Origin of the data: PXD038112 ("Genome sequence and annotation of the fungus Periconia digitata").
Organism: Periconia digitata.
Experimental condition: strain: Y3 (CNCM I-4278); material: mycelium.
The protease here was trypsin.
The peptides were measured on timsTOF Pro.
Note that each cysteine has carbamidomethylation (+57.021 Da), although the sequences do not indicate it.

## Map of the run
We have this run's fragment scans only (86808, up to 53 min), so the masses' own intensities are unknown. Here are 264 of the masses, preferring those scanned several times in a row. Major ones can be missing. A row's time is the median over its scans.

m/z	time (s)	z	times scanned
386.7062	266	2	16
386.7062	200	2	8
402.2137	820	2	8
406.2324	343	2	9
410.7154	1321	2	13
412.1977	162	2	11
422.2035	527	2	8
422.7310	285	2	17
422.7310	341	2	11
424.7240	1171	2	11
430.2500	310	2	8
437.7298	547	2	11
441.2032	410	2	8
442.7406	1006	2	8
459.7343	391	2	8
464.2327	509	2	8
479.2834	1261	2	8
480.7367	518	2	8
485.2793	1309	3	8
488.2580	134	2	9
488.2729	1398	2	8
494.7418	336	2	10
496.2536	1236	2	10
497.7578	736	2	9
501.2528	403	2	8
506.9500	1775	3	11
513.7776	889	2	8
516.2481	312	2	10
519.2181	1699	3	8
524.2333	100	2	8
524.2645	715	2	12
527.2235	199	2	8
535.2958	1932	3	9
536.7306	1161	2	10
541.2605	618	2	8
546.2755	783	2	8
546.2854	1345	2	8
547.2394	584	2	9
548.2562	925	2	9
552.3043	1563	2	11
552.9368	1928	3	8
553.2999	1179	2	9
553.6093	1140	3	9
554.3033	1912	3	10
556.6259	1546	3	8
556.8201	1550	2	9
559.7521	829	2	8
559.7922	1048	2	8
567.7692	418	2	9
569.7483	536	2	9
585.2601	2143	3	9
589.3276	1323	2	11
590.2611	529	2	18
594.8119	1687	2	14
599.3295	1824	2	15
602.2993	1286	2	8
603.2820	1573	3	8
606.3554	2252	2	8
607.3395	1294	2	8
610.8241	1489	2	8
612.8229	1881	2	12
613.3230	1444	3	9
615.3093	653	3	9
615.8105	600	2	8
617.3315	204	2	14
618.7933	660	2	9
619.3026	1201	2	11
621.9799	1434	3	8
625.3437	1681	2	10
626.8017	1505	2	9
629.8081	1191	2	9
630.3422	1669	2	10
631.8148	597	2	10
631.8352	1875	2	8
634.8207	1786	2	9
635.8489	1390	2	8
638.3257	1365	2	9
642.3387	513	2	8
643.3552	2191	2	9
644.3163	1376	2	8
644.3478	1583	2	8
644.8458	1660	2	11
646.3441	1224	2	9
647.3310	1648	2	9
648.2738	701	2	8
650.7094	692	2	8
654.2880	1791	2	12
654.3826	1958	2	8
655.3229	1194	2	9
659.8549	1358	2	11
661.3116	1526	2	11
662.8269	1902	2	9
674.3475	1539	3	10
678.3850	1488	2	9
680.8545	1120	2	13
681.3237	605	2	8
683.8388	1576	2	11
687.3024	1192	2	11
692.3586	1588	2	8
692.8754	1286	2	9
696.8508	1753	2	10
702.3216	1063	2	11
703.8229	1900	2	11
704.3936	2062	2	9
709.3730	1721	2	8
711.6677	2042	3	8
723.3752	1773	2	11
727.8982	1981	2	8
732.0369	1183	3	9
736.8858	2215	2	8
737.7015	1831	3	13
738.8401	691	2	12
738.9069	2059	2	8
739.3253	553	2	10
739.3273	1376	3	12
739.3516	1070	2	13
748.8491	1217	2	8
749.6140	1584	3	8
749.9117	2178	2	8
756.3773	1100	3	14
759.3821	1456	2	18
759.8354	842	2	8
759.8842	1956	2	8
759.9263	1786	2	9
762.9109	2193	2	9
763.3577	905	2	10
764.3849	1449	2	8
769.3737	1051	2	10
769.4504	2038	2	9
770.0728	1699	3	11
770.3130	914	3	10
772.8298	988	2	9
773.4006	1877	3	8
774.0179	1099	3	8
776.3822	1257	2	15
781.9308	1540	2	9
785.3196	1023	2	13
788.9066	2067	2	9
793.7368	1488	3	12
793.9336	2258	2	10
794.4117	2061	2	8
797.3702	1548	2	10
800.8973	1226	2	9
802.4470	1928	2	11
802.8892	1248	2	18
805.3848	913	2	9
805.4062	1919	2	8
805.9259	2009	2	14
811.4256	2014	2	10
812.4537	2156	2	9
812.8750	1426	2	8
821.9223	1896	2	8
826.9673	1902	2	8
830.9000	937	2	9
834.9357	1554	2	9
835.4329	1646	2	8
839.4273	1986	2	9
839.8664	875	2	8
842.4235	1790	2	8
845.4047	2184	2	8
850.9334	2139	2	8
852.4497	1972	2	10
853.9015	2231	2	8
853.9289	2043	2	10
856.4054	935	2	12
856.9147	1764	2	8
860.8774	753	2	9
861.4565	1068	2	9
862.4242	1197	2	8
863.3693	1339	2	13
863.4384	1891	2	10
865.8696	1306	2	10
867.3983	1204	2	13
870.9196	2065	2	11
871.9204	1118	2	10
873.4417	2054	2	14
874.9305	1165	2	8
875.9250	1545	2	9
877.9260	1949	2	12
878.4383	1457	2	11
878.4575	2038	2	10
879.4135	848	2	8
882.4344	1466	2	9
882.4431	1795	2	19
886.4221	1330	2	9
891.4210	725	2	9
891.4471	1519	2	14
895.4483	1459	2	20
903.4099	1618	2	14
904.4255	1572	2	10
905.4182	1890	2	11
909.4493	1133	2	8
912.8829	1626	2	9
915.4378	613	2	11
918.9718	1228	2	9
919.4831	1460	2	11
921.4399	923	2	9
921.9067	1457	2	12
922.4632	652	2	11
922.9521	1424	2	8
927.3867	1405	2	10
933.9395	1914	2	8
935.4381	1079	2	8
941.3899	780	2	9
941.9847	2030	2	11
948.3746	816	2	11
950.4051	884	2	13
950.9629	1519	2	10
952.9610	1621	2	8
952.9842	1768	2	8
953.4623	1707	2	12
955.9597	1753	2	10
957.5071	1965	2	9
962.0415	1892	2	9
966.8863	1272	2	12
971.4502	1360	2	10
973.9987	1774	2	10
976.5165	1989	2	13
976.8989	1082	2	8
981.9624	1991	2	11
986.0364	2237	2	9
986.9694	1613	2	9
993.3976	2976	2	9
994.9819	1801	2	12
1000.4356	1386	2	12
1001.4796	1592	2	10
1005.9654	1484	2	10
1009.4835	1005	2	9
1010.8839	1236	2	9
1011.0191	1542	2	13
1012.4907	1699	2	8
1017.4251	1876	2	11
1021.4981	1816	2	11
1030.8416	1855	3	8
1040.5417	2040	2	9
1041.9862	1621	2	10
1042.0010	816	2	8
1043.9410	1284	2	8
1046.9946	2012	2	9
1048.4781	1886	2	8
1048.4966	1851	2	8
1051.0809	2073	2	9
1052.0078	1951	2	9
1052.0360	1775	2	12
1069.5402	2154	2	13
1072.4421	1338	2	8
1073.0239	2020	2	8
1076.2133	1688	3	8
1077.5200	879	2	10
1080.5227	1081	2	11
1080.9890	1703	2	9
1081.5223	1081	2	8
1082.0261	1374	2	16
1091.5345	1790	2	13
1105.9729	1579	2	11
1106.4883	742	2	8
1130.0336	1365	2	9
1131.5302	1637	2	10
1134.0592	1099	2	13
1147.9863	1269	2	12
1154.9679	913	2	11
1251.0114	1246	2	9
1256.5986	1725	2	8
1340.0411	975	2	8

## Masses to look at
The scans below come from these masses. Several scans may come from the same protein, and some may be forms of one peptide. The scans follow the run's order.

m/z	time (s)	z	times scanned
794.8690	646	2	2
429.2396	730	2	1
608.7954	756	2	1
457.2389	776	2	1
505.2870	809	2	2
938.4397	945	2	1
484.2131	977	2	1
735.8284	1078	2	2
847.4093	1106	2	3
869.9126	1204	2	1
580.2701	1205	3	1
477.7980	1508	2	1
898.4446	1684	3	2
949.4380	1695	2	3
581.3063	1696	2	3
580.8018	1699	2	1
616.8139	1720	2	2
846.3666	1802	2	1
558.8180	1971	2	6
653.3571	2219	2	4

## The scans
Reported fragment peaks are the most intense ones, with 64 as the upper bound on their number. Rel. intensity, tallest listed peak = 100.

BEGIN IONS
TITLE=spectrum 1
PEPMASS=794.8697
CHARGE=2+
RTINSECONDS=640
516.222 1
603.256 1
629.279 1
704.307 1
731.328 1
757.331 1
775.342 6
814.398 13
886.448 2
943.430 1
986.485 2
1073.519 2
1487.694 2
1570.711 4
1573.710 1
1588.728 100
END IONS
Matched peaks: 814.398 = y8, 986.485 = y10, 1073.519 = y11, 1487.694 = y15, 516.222 = b5, 603.256 = b6, 704.307 = b7, 775.342 = b8, 943.430 = b10, 629.279 = y6-17, 757.331 = b8-18, 1588.728 = precursor
Best hit: TPSETSTAPAPTSDAR
How sure: 90%
From: DRBM domain-containing protein (PDIGIT_LOCUS14889, A0A9W4XRL7)

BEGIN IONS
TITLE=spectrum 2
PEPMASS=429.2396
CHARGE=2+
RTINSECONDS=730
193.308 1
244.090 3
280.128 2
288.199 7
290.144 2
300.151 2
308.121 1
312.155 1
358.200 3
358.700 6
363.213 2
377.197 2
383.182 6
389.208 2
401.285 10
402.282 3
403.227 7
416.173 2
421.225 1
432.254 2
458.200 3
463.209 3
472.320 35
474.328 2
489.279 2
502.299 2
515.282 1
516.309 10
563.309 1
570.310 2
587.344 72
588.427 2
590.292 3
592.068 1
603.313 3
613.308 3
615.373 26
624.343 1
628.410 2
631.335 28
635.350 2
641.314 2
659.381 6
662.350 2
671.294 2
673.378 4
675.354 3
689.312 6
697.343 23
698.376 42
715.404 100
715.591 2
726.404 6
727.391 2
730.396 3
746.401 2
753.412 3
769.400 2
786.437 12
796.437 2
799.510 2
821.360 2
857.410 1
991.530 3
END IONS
Matched peaks: 288.199 = y2, 401.285 = y3, 472.320 = y4, 587.344 = y5, 715.404 = y6, 358.200 = y6(2+), 786.437 = y7, 570.310 = y5-17, 698.376 = y6-17, 244.090 = internal QD, 300.151 = internal DAI
Best hit: AAQDAIIR
How sure: 98%
From: Uncharacterized protein (PDIGIT_LOCUS5212, A0A9W4XHU2)

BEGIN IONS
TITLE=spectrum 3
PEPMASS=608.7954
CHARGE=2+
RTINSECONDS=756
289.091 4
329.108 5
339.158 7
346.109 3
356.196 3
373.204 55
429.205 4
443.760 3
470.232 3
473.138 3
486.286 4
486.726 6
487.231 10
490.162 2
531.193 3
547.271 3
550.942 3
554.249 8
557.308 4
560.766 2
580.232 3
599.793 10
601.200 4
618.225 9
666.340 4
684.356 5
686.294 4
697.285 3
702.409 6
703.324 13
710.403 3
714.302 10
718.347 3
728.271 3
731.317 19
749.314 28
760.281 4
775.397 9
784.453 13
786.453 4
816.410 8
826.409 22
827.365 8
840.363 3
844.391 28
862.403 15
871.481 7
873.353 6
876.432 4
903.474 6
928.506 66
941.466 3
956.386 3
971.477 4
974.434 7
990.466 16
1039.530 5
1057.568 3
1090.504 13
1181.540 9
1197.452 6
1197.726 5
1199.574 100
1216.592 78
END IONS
Matched peaks: 373.204 = y3, 486.286 = y4, 784.453 = y7, 871.481 = y8, 928.506 = y9, 289.091 = b2, 346.109 = b3, 490.162 = b5, 618.225 = b6, 731.317 = b7, 844.391 = b8, 941.466 = b9, 710.403 = y6-17, 1039.530 = y10-17, 473.138 = b5-17, 601.200 = b6-17, 827.365 = b8-17, 599.793 = precursor-18(2+), 1216.592 = precursor
Best hit: CQGSGQIIPEK
How sure: 99%
From: Uncharacterized protein (PDIGIT_LOCUS5425, A0A9W4UCU8)

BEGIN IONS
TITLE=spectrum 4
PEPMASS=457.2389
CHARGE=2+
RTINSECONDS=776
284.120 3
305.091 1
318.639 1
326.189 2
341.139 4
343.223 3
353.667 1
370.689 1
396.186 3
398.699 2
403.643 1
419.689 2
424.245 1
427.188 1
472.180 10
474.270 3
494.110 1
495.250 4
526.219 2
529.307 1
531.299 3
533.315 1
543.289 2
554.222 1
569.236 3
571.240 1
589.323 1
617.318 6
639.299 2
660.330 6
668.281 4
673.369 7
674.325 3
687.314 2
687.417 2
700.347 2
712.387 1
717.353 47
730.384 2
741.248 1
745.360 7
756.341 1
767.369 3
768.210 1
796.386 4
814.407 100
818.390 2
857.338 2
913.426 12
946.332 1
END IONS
Matched peaks: 474.270 = y4, 660.330 = y6, 717.353 = y7, 814.407 = y8, 767.369 = b8, 398.699 = y8-18(2+), 284.120 = internal PGE, 472.180 = internal PGEGM, 569.236 = internal PGEGMP
Best hit: VPGEGMPVK
How sure: 95%
From: Uncharacterized protein (PDIGIT_LOCUS5425, A0A9W4UCU8)

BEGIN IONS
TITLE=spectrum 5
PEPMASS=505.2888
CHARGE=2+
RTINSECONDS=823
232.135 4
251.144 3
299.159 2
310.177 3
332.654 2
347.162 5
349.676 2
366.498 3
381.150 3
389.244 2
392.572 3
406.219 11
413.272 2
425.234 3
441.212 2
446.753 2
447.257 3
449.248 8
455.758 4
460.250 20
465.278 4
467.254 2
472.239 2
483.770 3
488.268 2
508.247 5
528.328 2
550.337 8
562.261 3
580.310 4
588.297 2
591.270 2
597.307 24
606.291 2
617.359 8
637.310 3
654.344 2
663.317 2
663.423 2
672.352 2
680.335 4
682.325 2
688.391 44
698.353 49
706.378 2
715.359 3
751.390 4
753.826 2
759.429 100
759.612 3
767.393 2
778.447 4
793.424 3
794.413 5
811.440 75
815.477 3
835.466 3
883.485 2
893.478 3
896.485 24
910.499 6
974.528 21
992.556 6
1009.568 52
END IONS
Matched peaks: 347.162 = y3, 460.250 = y4, 597.307 = y5, 299.159 = y5(2+), 698.353 = y6, 349.676 = y6(2+), 811.440 = y7, 406.219 = y7(2+), 910.499 = y8, 455.758 = y8(2+), 413.272 = b4, 550.337 = b5, 663.423 = b6, 778.447 = b7, 835.466 = b8, 680.335 = y6-18, 793.424 = y7-18, 794.413 = y7-17, 893.478 = y8-17, 446.753 = y8-18(2+), 465.278 = internal LTHL
Best hit: VVLTHLDGR
How sure: 99%
From: Uncharacterized protein (PDIGIT_LOCUS5425, A0A9W4UCU8)

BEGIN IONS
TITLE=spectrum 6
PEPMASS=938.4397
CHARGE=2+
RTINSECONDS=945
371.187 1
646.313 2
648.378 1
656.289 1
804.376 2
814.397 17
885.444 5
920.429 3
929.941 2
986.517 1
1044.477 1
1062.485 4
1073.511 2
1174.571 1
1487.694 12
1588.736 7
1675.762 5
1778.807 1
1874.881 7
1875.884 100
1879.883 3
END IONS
Against scan 1, the neutral mass is about 287.14 Da heavier. Recurring here: that scan's y8, y11 and y15. Shifted by that mass: that scan's b8 to 1062.485 (b11 here).
Matched peaks: 646.313 = y6, 814.397 = y8, 885.444 = y9, 1073.511 = y11, 1174.571 = y12, 1487.694 = y15, 1588.736 = y16, 1675.762 = y17, 1062.485 = b11, 371.187 = b4-18, 1044.477 = b11-18, 929.941 = precursor-17(2+), 1875.884 = precursor
Best hit: SLSTPSETSTAPAPTSDAR
How sure: 90%
From: DRBM domain-containing protein (PDIGIT_LOCUS14889, A0A9W4XRL7)

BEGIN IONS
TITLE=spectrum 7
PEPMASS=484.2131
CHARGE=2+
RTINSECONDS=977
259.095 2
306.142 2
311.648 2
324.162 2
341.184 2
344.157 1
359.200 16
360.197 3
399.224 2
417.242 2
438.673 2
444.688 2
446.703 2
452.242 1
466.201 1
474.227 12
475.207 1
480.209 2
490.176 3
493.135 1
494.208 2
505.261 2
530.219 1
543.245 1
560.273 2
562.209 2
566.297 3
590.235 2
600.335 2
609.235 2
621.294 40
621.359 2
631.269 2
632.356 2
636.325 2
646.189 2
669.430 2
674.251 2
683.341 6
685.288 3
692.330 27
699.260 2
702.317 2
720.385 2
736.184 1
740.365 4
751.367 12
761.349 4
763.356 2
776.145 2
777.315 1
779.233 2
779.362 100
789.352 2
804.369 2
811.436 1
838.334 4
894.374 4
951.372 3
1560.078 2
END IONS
Matched peaks: 359.200 = y3, 474.227 = y4, 621.294 = y5, 692.330 = y6, 779.362 = y7, 494.208 = b5, 609.235 = b6, 761.349 = y7-18, 446.703 = y8-18(2+), 475.207 = precursor-18(2+), 306.142 = internal SAF
Best hit: GMSAFDPSR
How sure: 99%
From: Uncharacterized protein (PDIGIT_LOCUS5425, A0A9W4UCU8)

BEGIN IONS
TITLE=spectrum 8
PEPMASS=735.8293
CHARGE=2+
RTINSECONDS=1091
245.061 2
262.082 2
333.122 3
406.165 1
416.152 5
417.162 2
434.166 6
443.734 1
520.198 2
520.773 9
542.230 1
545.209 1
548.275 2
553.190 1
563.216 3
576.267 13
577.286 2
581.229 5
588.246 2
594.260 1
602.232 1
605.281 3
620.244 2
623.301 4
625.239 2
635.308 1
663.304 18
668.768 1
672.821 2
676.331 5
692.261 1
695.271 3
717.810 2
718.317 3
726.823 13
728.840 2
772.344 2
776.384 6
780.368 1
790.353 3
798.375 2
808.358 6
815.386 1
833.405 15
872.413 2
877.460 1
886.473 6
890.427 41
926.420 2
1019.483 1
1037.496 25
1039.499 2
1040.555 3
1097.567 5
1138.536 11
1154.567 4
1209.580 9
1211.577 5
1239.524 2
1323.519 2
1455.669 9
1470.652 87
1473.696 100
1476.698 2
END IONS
Matched peaks: 576.267 = y6, 663.304 = y7, 776.384 = y8, 833.405 = y9, 890.427 = y10, 1037.496 = y11, 1138.536 = y12, 1209.580 = y13, 605.281 = y13(2+), 262.082 = b2, 333.122 = b3, 434.166 = b4, 581.229 = b5, 695.271 = b7, 808.358 = b8, 1239.524 = b13, 815.386 = y9-18, 872.413 = y10-18, 1019.483 = y11-18, 416.152 = b4-18, 563.216 = b5-18, 620.244 = b6-18, 790.353 = b8-18, 780.368 = a8, 726.823 = precursor-18(2+), 1470.652 = precursor
Best hit: CTATFGGISGEGTGR
How sure: 99%
From: DRBM domain-containing protein (PDIGIT_LOCUS14889, A0A9W4XRL7)

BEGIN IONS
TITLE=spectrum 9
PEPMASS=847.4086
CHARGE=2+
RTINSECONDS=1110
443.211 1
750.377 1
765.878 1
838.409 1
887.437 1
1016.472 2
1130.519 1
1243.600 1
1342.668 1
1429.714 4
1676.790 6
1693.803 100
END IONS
Matched peaks: 750.377 = y7, 887.437 = y8, 1016.472 = y9, 1130.519 = y10, 1243.600 = y11, 1342.668 = y12, 1429.714 = y13, 765.878 = y14(2+), 838.409 = precursor-18(2+), 1693.803 = precursor
Best hit: YTSVLNEHAAFQGEK
How sure: 90%
From: DRBM domain-containing protein (PDIGIT_LOCUS14889, A0A9W4XRL7)

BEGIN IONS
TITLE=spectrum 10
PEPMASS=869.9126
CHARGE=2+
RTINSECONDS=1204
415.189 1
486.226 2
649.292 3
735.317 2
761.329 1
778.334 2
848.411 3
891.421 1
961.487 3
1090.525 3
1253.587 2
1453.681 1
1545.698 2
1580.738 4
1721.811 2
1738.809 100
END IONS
Matched peaks: 735.317 = y6, 848.411 = y7, 961.487 = y8, 1090.525 = y9, 1253.587 = y10, 1580.738 = y13, 415.189 = b4, 486.226 = b5, 649.292 = b6, 778.334 = b7, 891.421 = b8, 1738.809 = precursor
Best hit: SAQQAYEILSDDDKR
How sure: 99%
From: Uncharacterized protein (PDIGIT_LOCUS5425, A0A9W4UCU8)

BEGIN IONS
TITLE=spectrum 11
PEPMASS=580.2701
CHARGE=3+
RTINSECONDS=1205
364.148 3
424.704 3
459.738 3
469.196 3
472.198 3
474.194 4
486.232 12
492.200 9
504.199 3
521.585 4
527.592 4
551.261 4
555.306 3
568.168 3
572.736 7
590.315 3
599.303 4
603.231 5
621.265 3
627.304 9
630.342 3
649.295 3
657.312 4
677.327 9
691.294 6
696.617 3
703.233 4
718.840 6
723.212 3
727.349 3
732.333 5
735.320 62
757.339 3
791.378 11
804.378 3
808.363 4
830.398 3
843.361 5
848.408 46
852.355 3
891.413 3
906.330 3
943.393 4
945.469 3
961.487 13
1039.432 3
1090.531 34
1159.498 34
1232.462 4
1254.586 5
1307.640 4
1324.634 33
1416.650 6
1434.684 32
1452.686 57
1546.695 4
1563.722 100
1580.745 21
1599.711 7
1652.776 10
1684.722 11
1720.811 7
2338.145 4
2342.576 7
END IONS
The same neutral mass as scan 10, at another charge and at about the same time. Recurring here: scan 10's b5, b6, b8, y6, y7, y8, y9 and y13.
Matched peaks: 735.320 = y6, 848.408 = y7, 424.704 = y7(2+), 961.487 = y8, 1090.531 = y9, 627.304 = y10(2+), 1324.634 = y11, 1452.686 = y12, 1580.745 = y13, 486.232 = b5, 649.295 = b6, 891.413 = b8, 830.398 = y7-18, 1434.684 = y12-18, 1563.722 = y13-17, 469.196 = b5-17, 1546.695 = b14-18, 364.148 = internal AYE
Best hit: SAQQAYEILSDDDKR
How sure: 99%
From: Uncharacterized protein (PDIGIT_LOCUS5425, A0A9W4UCU8)

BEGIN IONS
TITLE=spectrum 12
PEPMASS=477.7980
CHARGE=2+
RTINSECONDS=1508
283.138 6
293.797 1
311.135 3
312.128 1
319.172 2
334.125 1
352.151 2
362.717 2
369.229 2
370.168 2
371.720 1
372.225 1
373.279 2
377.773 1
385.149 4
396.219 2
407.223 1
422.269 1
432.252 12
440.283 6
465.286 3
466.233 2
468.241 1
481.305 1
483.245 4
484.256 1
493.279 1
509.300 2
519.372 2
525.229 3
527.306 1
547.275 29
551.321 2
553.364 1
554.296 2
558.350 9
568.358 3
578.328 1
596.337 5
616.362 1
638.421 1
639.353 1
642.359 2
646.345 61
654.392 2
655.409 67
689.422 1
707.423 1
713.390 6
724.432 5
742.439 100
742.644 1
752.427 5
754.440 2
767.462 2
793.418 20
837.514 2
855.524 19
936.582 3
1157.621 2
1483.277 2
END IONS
Matched peaks: 373.279 = y3, 558.350 = y5, 655.409 = y6, 742.439 = y7, 371.720 = y7(2+), 855.524 = y8, 724.432 = y7-18, 362.717 = y7-18(2+), 837.514 = y8-18, 283.138 = internal PGQ, 370.168 = internal SPGQ, 396.219 = internal PGQI
Best hit: VLSPGQILK
How sure: 99%
From: Uncharacterized protein (PDIGIT_LOCUS5425, A0A9W4UCU8)

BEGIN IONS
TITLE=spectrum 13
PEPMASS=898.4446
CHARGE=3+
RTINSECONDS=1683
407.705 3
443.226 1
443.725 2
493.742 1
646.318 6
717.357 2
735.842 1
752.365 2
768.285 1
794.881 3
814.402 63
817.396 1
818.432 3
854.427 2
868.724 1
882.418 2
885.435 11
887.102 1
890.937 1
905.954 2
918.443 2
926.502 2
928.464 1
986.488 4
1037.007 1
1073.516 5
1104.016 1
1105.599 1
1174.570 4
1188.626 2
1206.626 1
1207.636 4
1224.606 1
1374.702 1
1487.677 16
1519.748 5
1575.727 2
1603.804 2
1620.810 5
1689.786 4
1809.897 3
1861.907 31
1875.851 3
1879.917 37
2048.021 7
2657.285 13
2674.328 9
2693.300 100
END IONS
Relative to scan 6, this peptide measures about 817.45 Da heavier. Shared peaks include scan 6's y6, y8, y9, y11, y12 and y15. Shifted by that mass: scan 6's b11 to 1879.917 (b18 here).
Matched peaks: 646.318 = y6, 717.357 = y7, 814.402 = y8, 407.705 = y8(2+), 885.435 = y9, 443.226 = y9(2+), 986.488 = y10, 493.742 = y10(2+), 1073.516 = y11, 1174.570 = y12, 1487.677 = y15, 794.881 = y16(2+), 818.432 = b7, 1105.599 = b10, 1206.626 = b11, 1519.748 = b14, 1620.810 = b15, 854.427 = b16(2+), 1879.917 = b18, 2048.021 = b20, 1224.606 = b24(2+), 735.842 = y15-17(2+), 1188.626 = b11-18, 1861.907 = b18-18
Best hit: VPELHEISLSTPSETSTAPAPTSDAR
How sure: 90%
From: DRBM domain-containing protein (PDIGIT_LOCUS14889, A0A9W4XRL7)

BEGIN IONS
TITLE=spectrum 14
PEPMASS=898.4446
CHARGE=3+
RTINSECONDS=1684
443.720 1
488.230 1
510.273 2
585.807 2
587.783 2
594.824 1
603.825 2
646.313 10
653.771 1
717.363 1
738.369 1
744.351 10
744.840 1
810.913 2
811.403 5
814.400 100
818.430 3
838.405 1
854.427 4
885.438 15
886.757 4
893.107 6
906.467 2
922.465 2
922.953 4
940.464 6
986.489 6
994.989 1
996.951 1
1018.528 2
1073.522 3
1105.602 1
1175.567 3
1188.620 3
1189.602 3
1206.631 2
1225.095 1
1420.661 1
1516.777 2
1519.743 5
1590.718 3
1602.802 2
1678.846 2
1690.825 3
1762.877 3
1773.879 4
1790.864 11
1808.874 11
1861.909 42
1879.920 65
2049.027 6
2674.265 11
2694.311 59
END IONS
Same precursor as scan 13 and at about the same time. Shared peaks include scan 13's b16(2+), b18, y6, y7, y8, y9, y10 and y11.
Matched peaks: 646.313 = y6, 717.363 = y7, 814.400 = y8, 885.438 = y9, 986.489 = y10, 1073.522 = y11, 587.783 = y12(2+), 744.351 = y15(2+), 838.405 = y17(2+), 994.989 = y20(2+), 818.430 = b7, 1105.602 = b10, 1206.631 = b11, 603.825 = b11(2+), 1519.743 = b14, 810.913 = b15(2+), 854.427 = b16(2+), 1808.874 = b17, 1879.920 = b18, 940.464 = b18(2+), 1175.567 = y23-18(2+), 1188.620 = b11-18, 594.824 = b11-18(2+), 1602.802 = b15-18, 1790.864 = b17-18, 1861.909 = b18-18
Best hit: VPELHEISLSTPSETSTAPAPTSDAR
How sure: 90%
From: DRBM domain-containing protein (PDIGIT_LOCUS14889, A0A9W4XRL7)

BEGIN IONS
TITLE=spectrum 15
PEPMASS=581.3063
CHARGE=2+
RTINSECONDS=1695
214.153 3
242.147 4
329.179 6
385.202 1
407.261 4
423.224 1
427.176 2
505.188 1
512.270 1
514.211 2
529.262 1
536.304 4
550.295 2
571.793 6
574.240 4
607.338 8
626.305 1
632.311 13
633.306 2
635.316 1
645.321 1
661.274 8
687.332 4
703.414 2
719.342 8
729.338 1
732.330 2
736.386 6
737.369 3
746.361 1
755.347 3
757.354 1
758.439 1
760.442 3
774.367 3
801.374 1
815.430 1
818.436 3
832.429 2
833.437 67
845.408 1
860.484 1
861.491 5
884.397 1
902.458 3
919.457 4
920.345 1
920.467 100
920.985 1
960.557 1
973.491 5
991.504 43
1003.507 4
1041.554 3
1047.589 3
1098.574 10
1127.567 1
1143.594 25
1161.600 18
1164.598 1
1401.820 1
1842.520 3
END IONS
Matched peaks: 632.311 = y5, 719.342 = y6, 832.429 = y7, 919.457 = y8, 242.147 = b2, 329.179 = b3, 512.270 = b5-17, 214.153 = a2, 571.793 = precursor-18(2+), 833.437 = y7 M+1, 920.467 = y8 M+1
Best hit: QLSLSPSSWR via the M+1 peak
How sure: 65%
From: DRBM domain-containing protein (PDIGIT_LOCUS14889, A0A9W4XRL7), if the peptide is right

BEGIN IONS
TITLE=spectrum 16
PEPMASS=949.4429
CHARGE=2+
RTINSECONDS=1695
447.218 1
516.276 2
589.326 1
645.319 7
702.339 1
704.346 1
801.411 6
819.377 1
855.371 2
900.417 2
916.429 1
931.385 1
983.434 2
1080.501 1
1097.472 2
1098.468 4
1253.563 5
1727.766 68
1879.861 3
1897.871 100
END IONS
Matched peaks: 589.326 = y5, 704.346 = y6, 819.377 = y7, 1097.472 = y9, 1253.563 = y11, 1727.766 = y15, 516.276 = b5, 645.319 = b6, 702.339 = b7, 801.411 = b8, 916.429 = b9, 855.371 = y15-18(2+), 1897.871 = precursor
Best hit: VAPTFEGVDYDDNSQLK
How sure: 99%
From: Uncharacterized protein (PDIGIT_LOCUS5212, A0A9W4XHU2)

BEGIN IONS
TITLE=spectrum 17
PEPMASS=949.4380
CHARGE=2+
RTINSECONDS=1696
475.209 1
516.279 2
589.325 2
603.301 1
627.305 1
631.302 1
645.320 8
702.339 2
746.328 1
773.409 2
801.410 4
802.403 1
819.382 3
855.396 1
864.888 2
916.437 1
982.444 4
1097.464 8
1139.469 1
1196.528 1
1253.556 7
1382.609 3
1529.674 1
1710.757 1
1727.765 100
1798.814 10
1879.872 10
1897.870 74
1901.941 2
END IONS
Same precursor as scan 16 and at about the same time. The peaks in common include that scan's b7, b8, b9, y5, y7, y9, y11 and y15.
Matched peaks: 589.325 = y5, 819.382 = y7, 982.444 = y8, 1097.464 = y9, 1196.528 = y10, 1253.556 = y11, 1382.609 = y12, 1529.674 = y13, 1727.765 = y15, 1798.814 = y16, 516.279 = b5, 645.320 = b6, 702.339 = b7, 801.410 = b8, 916.437 = b9, 1710.757 = y15-17, 627.305 = b6-18, 1897.870 = precursor, 631.302 = internal PTFEGV
Best hit: VAPTFEGVDYDDNSQLK
How sure: 99%
From: Uncharacterized protein (PDIGIT_LOCUS5212, A0A9W4XHU2)

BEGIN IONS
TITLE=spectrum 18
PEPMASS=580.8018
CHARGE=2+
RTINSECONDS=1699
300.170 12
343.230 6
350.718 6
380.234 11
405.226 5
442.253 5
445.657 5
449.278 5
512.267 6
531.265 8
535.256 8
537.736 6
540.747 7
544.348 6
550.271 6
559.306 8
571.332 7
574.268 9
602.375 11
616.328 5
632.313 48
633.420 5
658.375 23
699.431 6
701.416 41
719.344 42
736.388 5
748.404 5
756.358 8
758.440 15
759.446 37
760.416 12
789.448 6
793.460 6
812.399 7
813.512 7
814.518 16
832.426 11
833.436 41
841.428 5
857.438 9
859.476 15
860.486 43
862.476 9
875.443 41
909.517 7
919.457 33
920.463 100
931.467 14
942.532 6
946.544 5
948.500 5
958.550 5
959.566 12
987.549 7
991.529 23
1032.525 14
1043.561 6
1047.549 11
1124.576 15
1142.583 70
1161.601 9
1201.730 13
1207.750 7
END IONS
Matched peaks: 535.256 = y4, 632.313 = y5, 719.344 = y6, 832.426 = y7, 919.457 = y8, 512.267 = b5-17
Best hit: QLSLSPSSWR
How sure: 95%
From: DRBM domain-containing protein (PDIGIT_LOCUS14889, A0A9W4XRL7)

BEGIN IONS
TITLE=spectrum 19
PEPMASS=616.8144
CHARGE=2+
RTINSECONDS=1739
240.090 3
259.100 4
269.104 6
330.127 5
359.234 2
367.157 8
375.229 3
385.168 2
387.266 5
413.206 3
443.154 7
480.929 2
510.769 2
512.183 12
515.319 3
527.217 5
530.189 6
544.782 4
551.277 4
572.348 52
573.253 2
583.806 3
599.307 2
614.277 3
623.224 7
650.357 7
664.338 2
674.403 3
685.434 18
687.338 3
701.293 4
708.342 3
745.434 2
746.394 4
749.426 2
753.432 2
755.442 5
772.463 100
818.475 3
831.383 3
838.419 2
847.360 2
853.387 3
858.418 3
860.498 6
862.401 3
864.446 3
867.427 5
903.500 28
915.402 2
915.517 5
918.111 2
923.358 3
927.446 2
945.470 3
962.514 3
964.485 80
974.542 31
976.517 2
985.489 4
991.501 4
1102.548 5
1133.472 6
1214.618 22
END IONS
Matched peaks: 387.266 = y3, 515.319 = y4, 572.348 = y5, 685.434 = y6, 772.463 = y7, 903.500 = y8, 974.542 = y9, 330.127 = b3, 755.442 = y7-17, 443.154 = b4-18, 530.189 = b5-18
Best hit: EEAMSIGQVLR
How sure: 99%
From: Major facilitator superfamily (MFS) profile domain-containing protein (PDIGIT_LOCUS5292, A0A9W4XP78)

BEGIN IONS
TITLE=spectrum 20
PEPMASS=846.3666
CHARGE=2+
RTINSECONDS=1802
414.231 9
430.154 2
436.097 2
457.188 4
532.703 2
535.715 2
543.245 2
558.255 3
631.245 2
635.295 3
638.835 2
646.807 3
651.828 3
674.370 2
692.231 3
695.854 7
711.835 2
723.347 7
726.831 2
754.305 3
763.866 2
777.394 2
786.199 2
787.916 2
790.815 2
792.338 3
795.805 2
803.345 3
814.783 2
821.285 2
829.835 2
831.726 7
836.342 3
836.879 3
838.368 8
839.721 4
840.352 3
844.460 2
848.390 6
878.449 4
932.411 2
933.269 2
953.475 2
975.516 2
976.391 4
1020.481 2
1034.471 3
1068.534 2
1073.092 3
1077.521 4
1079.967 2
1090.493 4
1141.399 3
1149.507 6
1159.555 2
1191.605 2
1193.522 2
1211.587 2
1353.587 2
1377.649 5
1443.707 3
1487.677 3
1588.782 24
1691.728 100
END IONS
Matched peaks: 1034.471 = y8, 1149.507 = y9, 430.154 = b5, 543.245 = b6, 1487.677 = y13-18
Best hit: GEGADIDEEISDWQK
How sure: 60%
From: Major facilitator superfamily (MFS) profile domain-containing protein (PDIGIT_LOCUS5292, A0A9W4XP78), if the peptide is right

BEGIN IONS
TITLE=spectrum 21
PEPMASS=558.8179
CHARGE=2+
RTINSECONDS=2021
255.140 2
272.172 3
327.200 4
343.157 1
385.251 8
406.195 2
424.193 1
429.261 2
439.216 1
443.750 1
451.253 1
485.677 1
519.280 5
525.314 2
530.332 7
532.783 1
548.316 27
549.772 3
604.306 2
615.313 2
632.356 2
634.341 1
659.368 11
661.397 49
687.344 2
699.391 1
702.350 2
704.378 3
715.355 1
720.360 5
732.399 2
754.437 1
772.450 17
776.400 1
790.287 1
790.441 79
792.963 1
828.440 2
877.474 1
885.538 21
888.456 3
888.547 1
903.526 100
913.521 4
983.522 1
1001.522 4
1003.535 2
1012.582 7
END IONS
Matched peaks: 272.172 = y2, 385.251 = y3, 548.316 = y4, 661.397 = y5, 790.441 = y6, 903.526 = y7, 327.200 = b3, 732.399 = b6, 255.140 = y2-17, 443.750 = y7-17(2+), 439.216 = b4-17, 715.355 = b6-17, 828.440 = b7-17, 406.195 = internal ELY, 519.280 = internal LELY
Best hit: NVLELYIPR
How sure: 99%
From: Uncharacterized protein (PDIGIT_LOCUS5425, A0A9W4UCU8)

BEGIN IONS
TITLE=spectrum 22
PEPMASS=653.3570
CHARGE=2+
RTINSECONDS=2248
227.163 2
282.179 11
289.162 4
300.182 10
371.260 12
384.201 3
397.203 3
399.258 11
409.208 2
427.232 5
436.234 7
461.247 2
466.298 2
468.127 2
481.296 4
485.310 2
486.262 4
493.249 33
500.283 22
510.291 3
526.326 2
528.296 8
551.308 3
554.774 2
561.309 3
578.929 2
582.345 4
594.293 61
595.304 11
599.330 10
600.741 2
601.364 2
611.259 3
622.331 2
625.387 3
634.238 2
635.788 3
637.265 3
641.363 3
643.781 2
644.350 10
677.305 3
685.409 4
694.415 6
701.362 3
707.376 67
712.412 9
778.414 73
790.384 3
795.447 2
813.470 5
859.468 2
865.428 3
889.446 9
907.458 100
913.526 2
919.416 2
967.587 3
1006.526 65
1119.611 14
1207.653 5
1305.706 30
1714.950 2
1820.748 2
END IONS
Matched peaks: 289.162 = y2, 436.234 = y3, 493.249 = y4, 594.293 = y5, 707.376 = y6, 778.414 = y7, 907.458 = y8, 1006.526 = y9, 1119.611 = y10, 399.258 = b4, 528.296 = b5, 599.330 = b6, 712.412 = b7, 813.470 = b8, 889.446 = y8-18, 551.308 = y10-18(2+), 595.304 = y11-17(2+), 282.179 = b3-18, 510.291 = b5-18, 694.415 = b7-18, 795.447 = b8-18, 371.260 = a4, 644.350 = precursor-18(2+), 1305.706 = precursor
Best hit: VSLVEALTGFNR
How sure: 99%
From: Uncharacterized protein (PDIGIT_LOCUS5425, A0A9W4UCU8)

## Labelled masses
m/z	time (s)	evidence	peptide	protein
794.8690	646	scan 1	TPSETSTAPAPTSDAR	DRBM domain-containing protein (A0A9W4XRL7)
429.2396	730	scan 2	AAQDAIIR	Uncharacterized protein (A0A9W4XHU2)
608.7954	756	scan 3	CQGSGQIIPEK	Uncharacterized protein (A0A9W4UCU8)
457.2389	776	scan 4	VPGEGMPVK	Uncharacterized protein (A0A9W4UCU8)
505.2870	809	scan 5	VVLTHLDGR	Uncharacterized protein (A0A9W4UCU8)
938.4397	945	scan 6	SLSTPSETSTAPAPTSDAR	DRBM domain-containing protein (A0A9W4XRL7)
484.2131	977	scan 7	GMSAFDPSR	Uncharacterized protein (A0A9W4UCU8)
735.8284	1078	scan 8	CTATFGGISGEGTGR	DRBM domain-containing protein (A0A9W4XRL7)
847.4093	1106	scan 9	YTSVLNEHAAFQGEK	DRBM domain-containing protein (A0A9W4XRL7)
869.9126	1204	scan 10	SAQQAYEILSDDDKR	Uncharacterized protein (A0A9W4UCU8)
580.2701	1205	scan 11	SAQQAYEILSDDDKR	Uncharacterized protein (A0A9W4UCU8)
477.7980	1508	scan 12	VLSPGQILK	Uncharacterized protein (A0A9W4UCU8)
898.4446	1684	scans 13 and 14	VPELHEISLSTPSETSTAPAPTSDAR	DRBM domain-containing protein (A0A9W4XRL7)
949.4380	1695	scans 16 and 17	VAPTFEGVDYDDNSQLK	Uncharacterized protein (A0A9W4XHU2)
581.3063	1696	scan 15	QLSLSPSSWR via the M+1 peak (uncertain)	DRBM domain-containing protein (A0A9W4XRL7), if the peptide is right
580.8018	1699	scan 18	QLSLSPSSWR	DRBM domain-containing protein (A0A9W4XRL7)
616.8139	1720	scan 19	EEAMSIGQVLR	Major facilitator superfamily (MFS) profile domain-containing protein (A0A9W4XP78)
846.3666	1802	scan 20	GEGADIDEEISDWQK (uncertain)	Major facilitator superfamily (MFS) profile domain-containing protein (A0A9W4XP78), if the peptide is right
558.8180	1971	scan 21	NVLELYIPR	Uncharacterized protein (A0A9W4UCU8)
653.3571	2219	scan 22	VSLVEALTGFNR	Uncharacterized protein (A0A9W4UCU8)

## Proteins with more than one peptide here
- Scans 1, 6, 8, 9, 13, 14 and 18: 6 peptides of DRBM domain-containing protein (PDIGIT_LOCUS14889, A0A9W4XRL7). These scans cover residues 166-191, 257-271 and 278-302 of its 324 residues. Scan 15 may belong here too.
- Scans 2, 16 and 17: 2 peptides of Uncharacterized protein (PDIGIT_LOCUS5212, A0A9W4XHU2). These scans cover residues 103-127 of its 178 residues.
- Scans 3, 4, 5, 7, 10, 11, 12, 21 and 22: 8 peptides of Uncharacterized protein (PDIGIT_LOCUS5425, A0A9W4UCU8). These scans cover residues 44-58, 65-73, 200-210, 226-234, 284-304 and 317-334 of its 425 residues.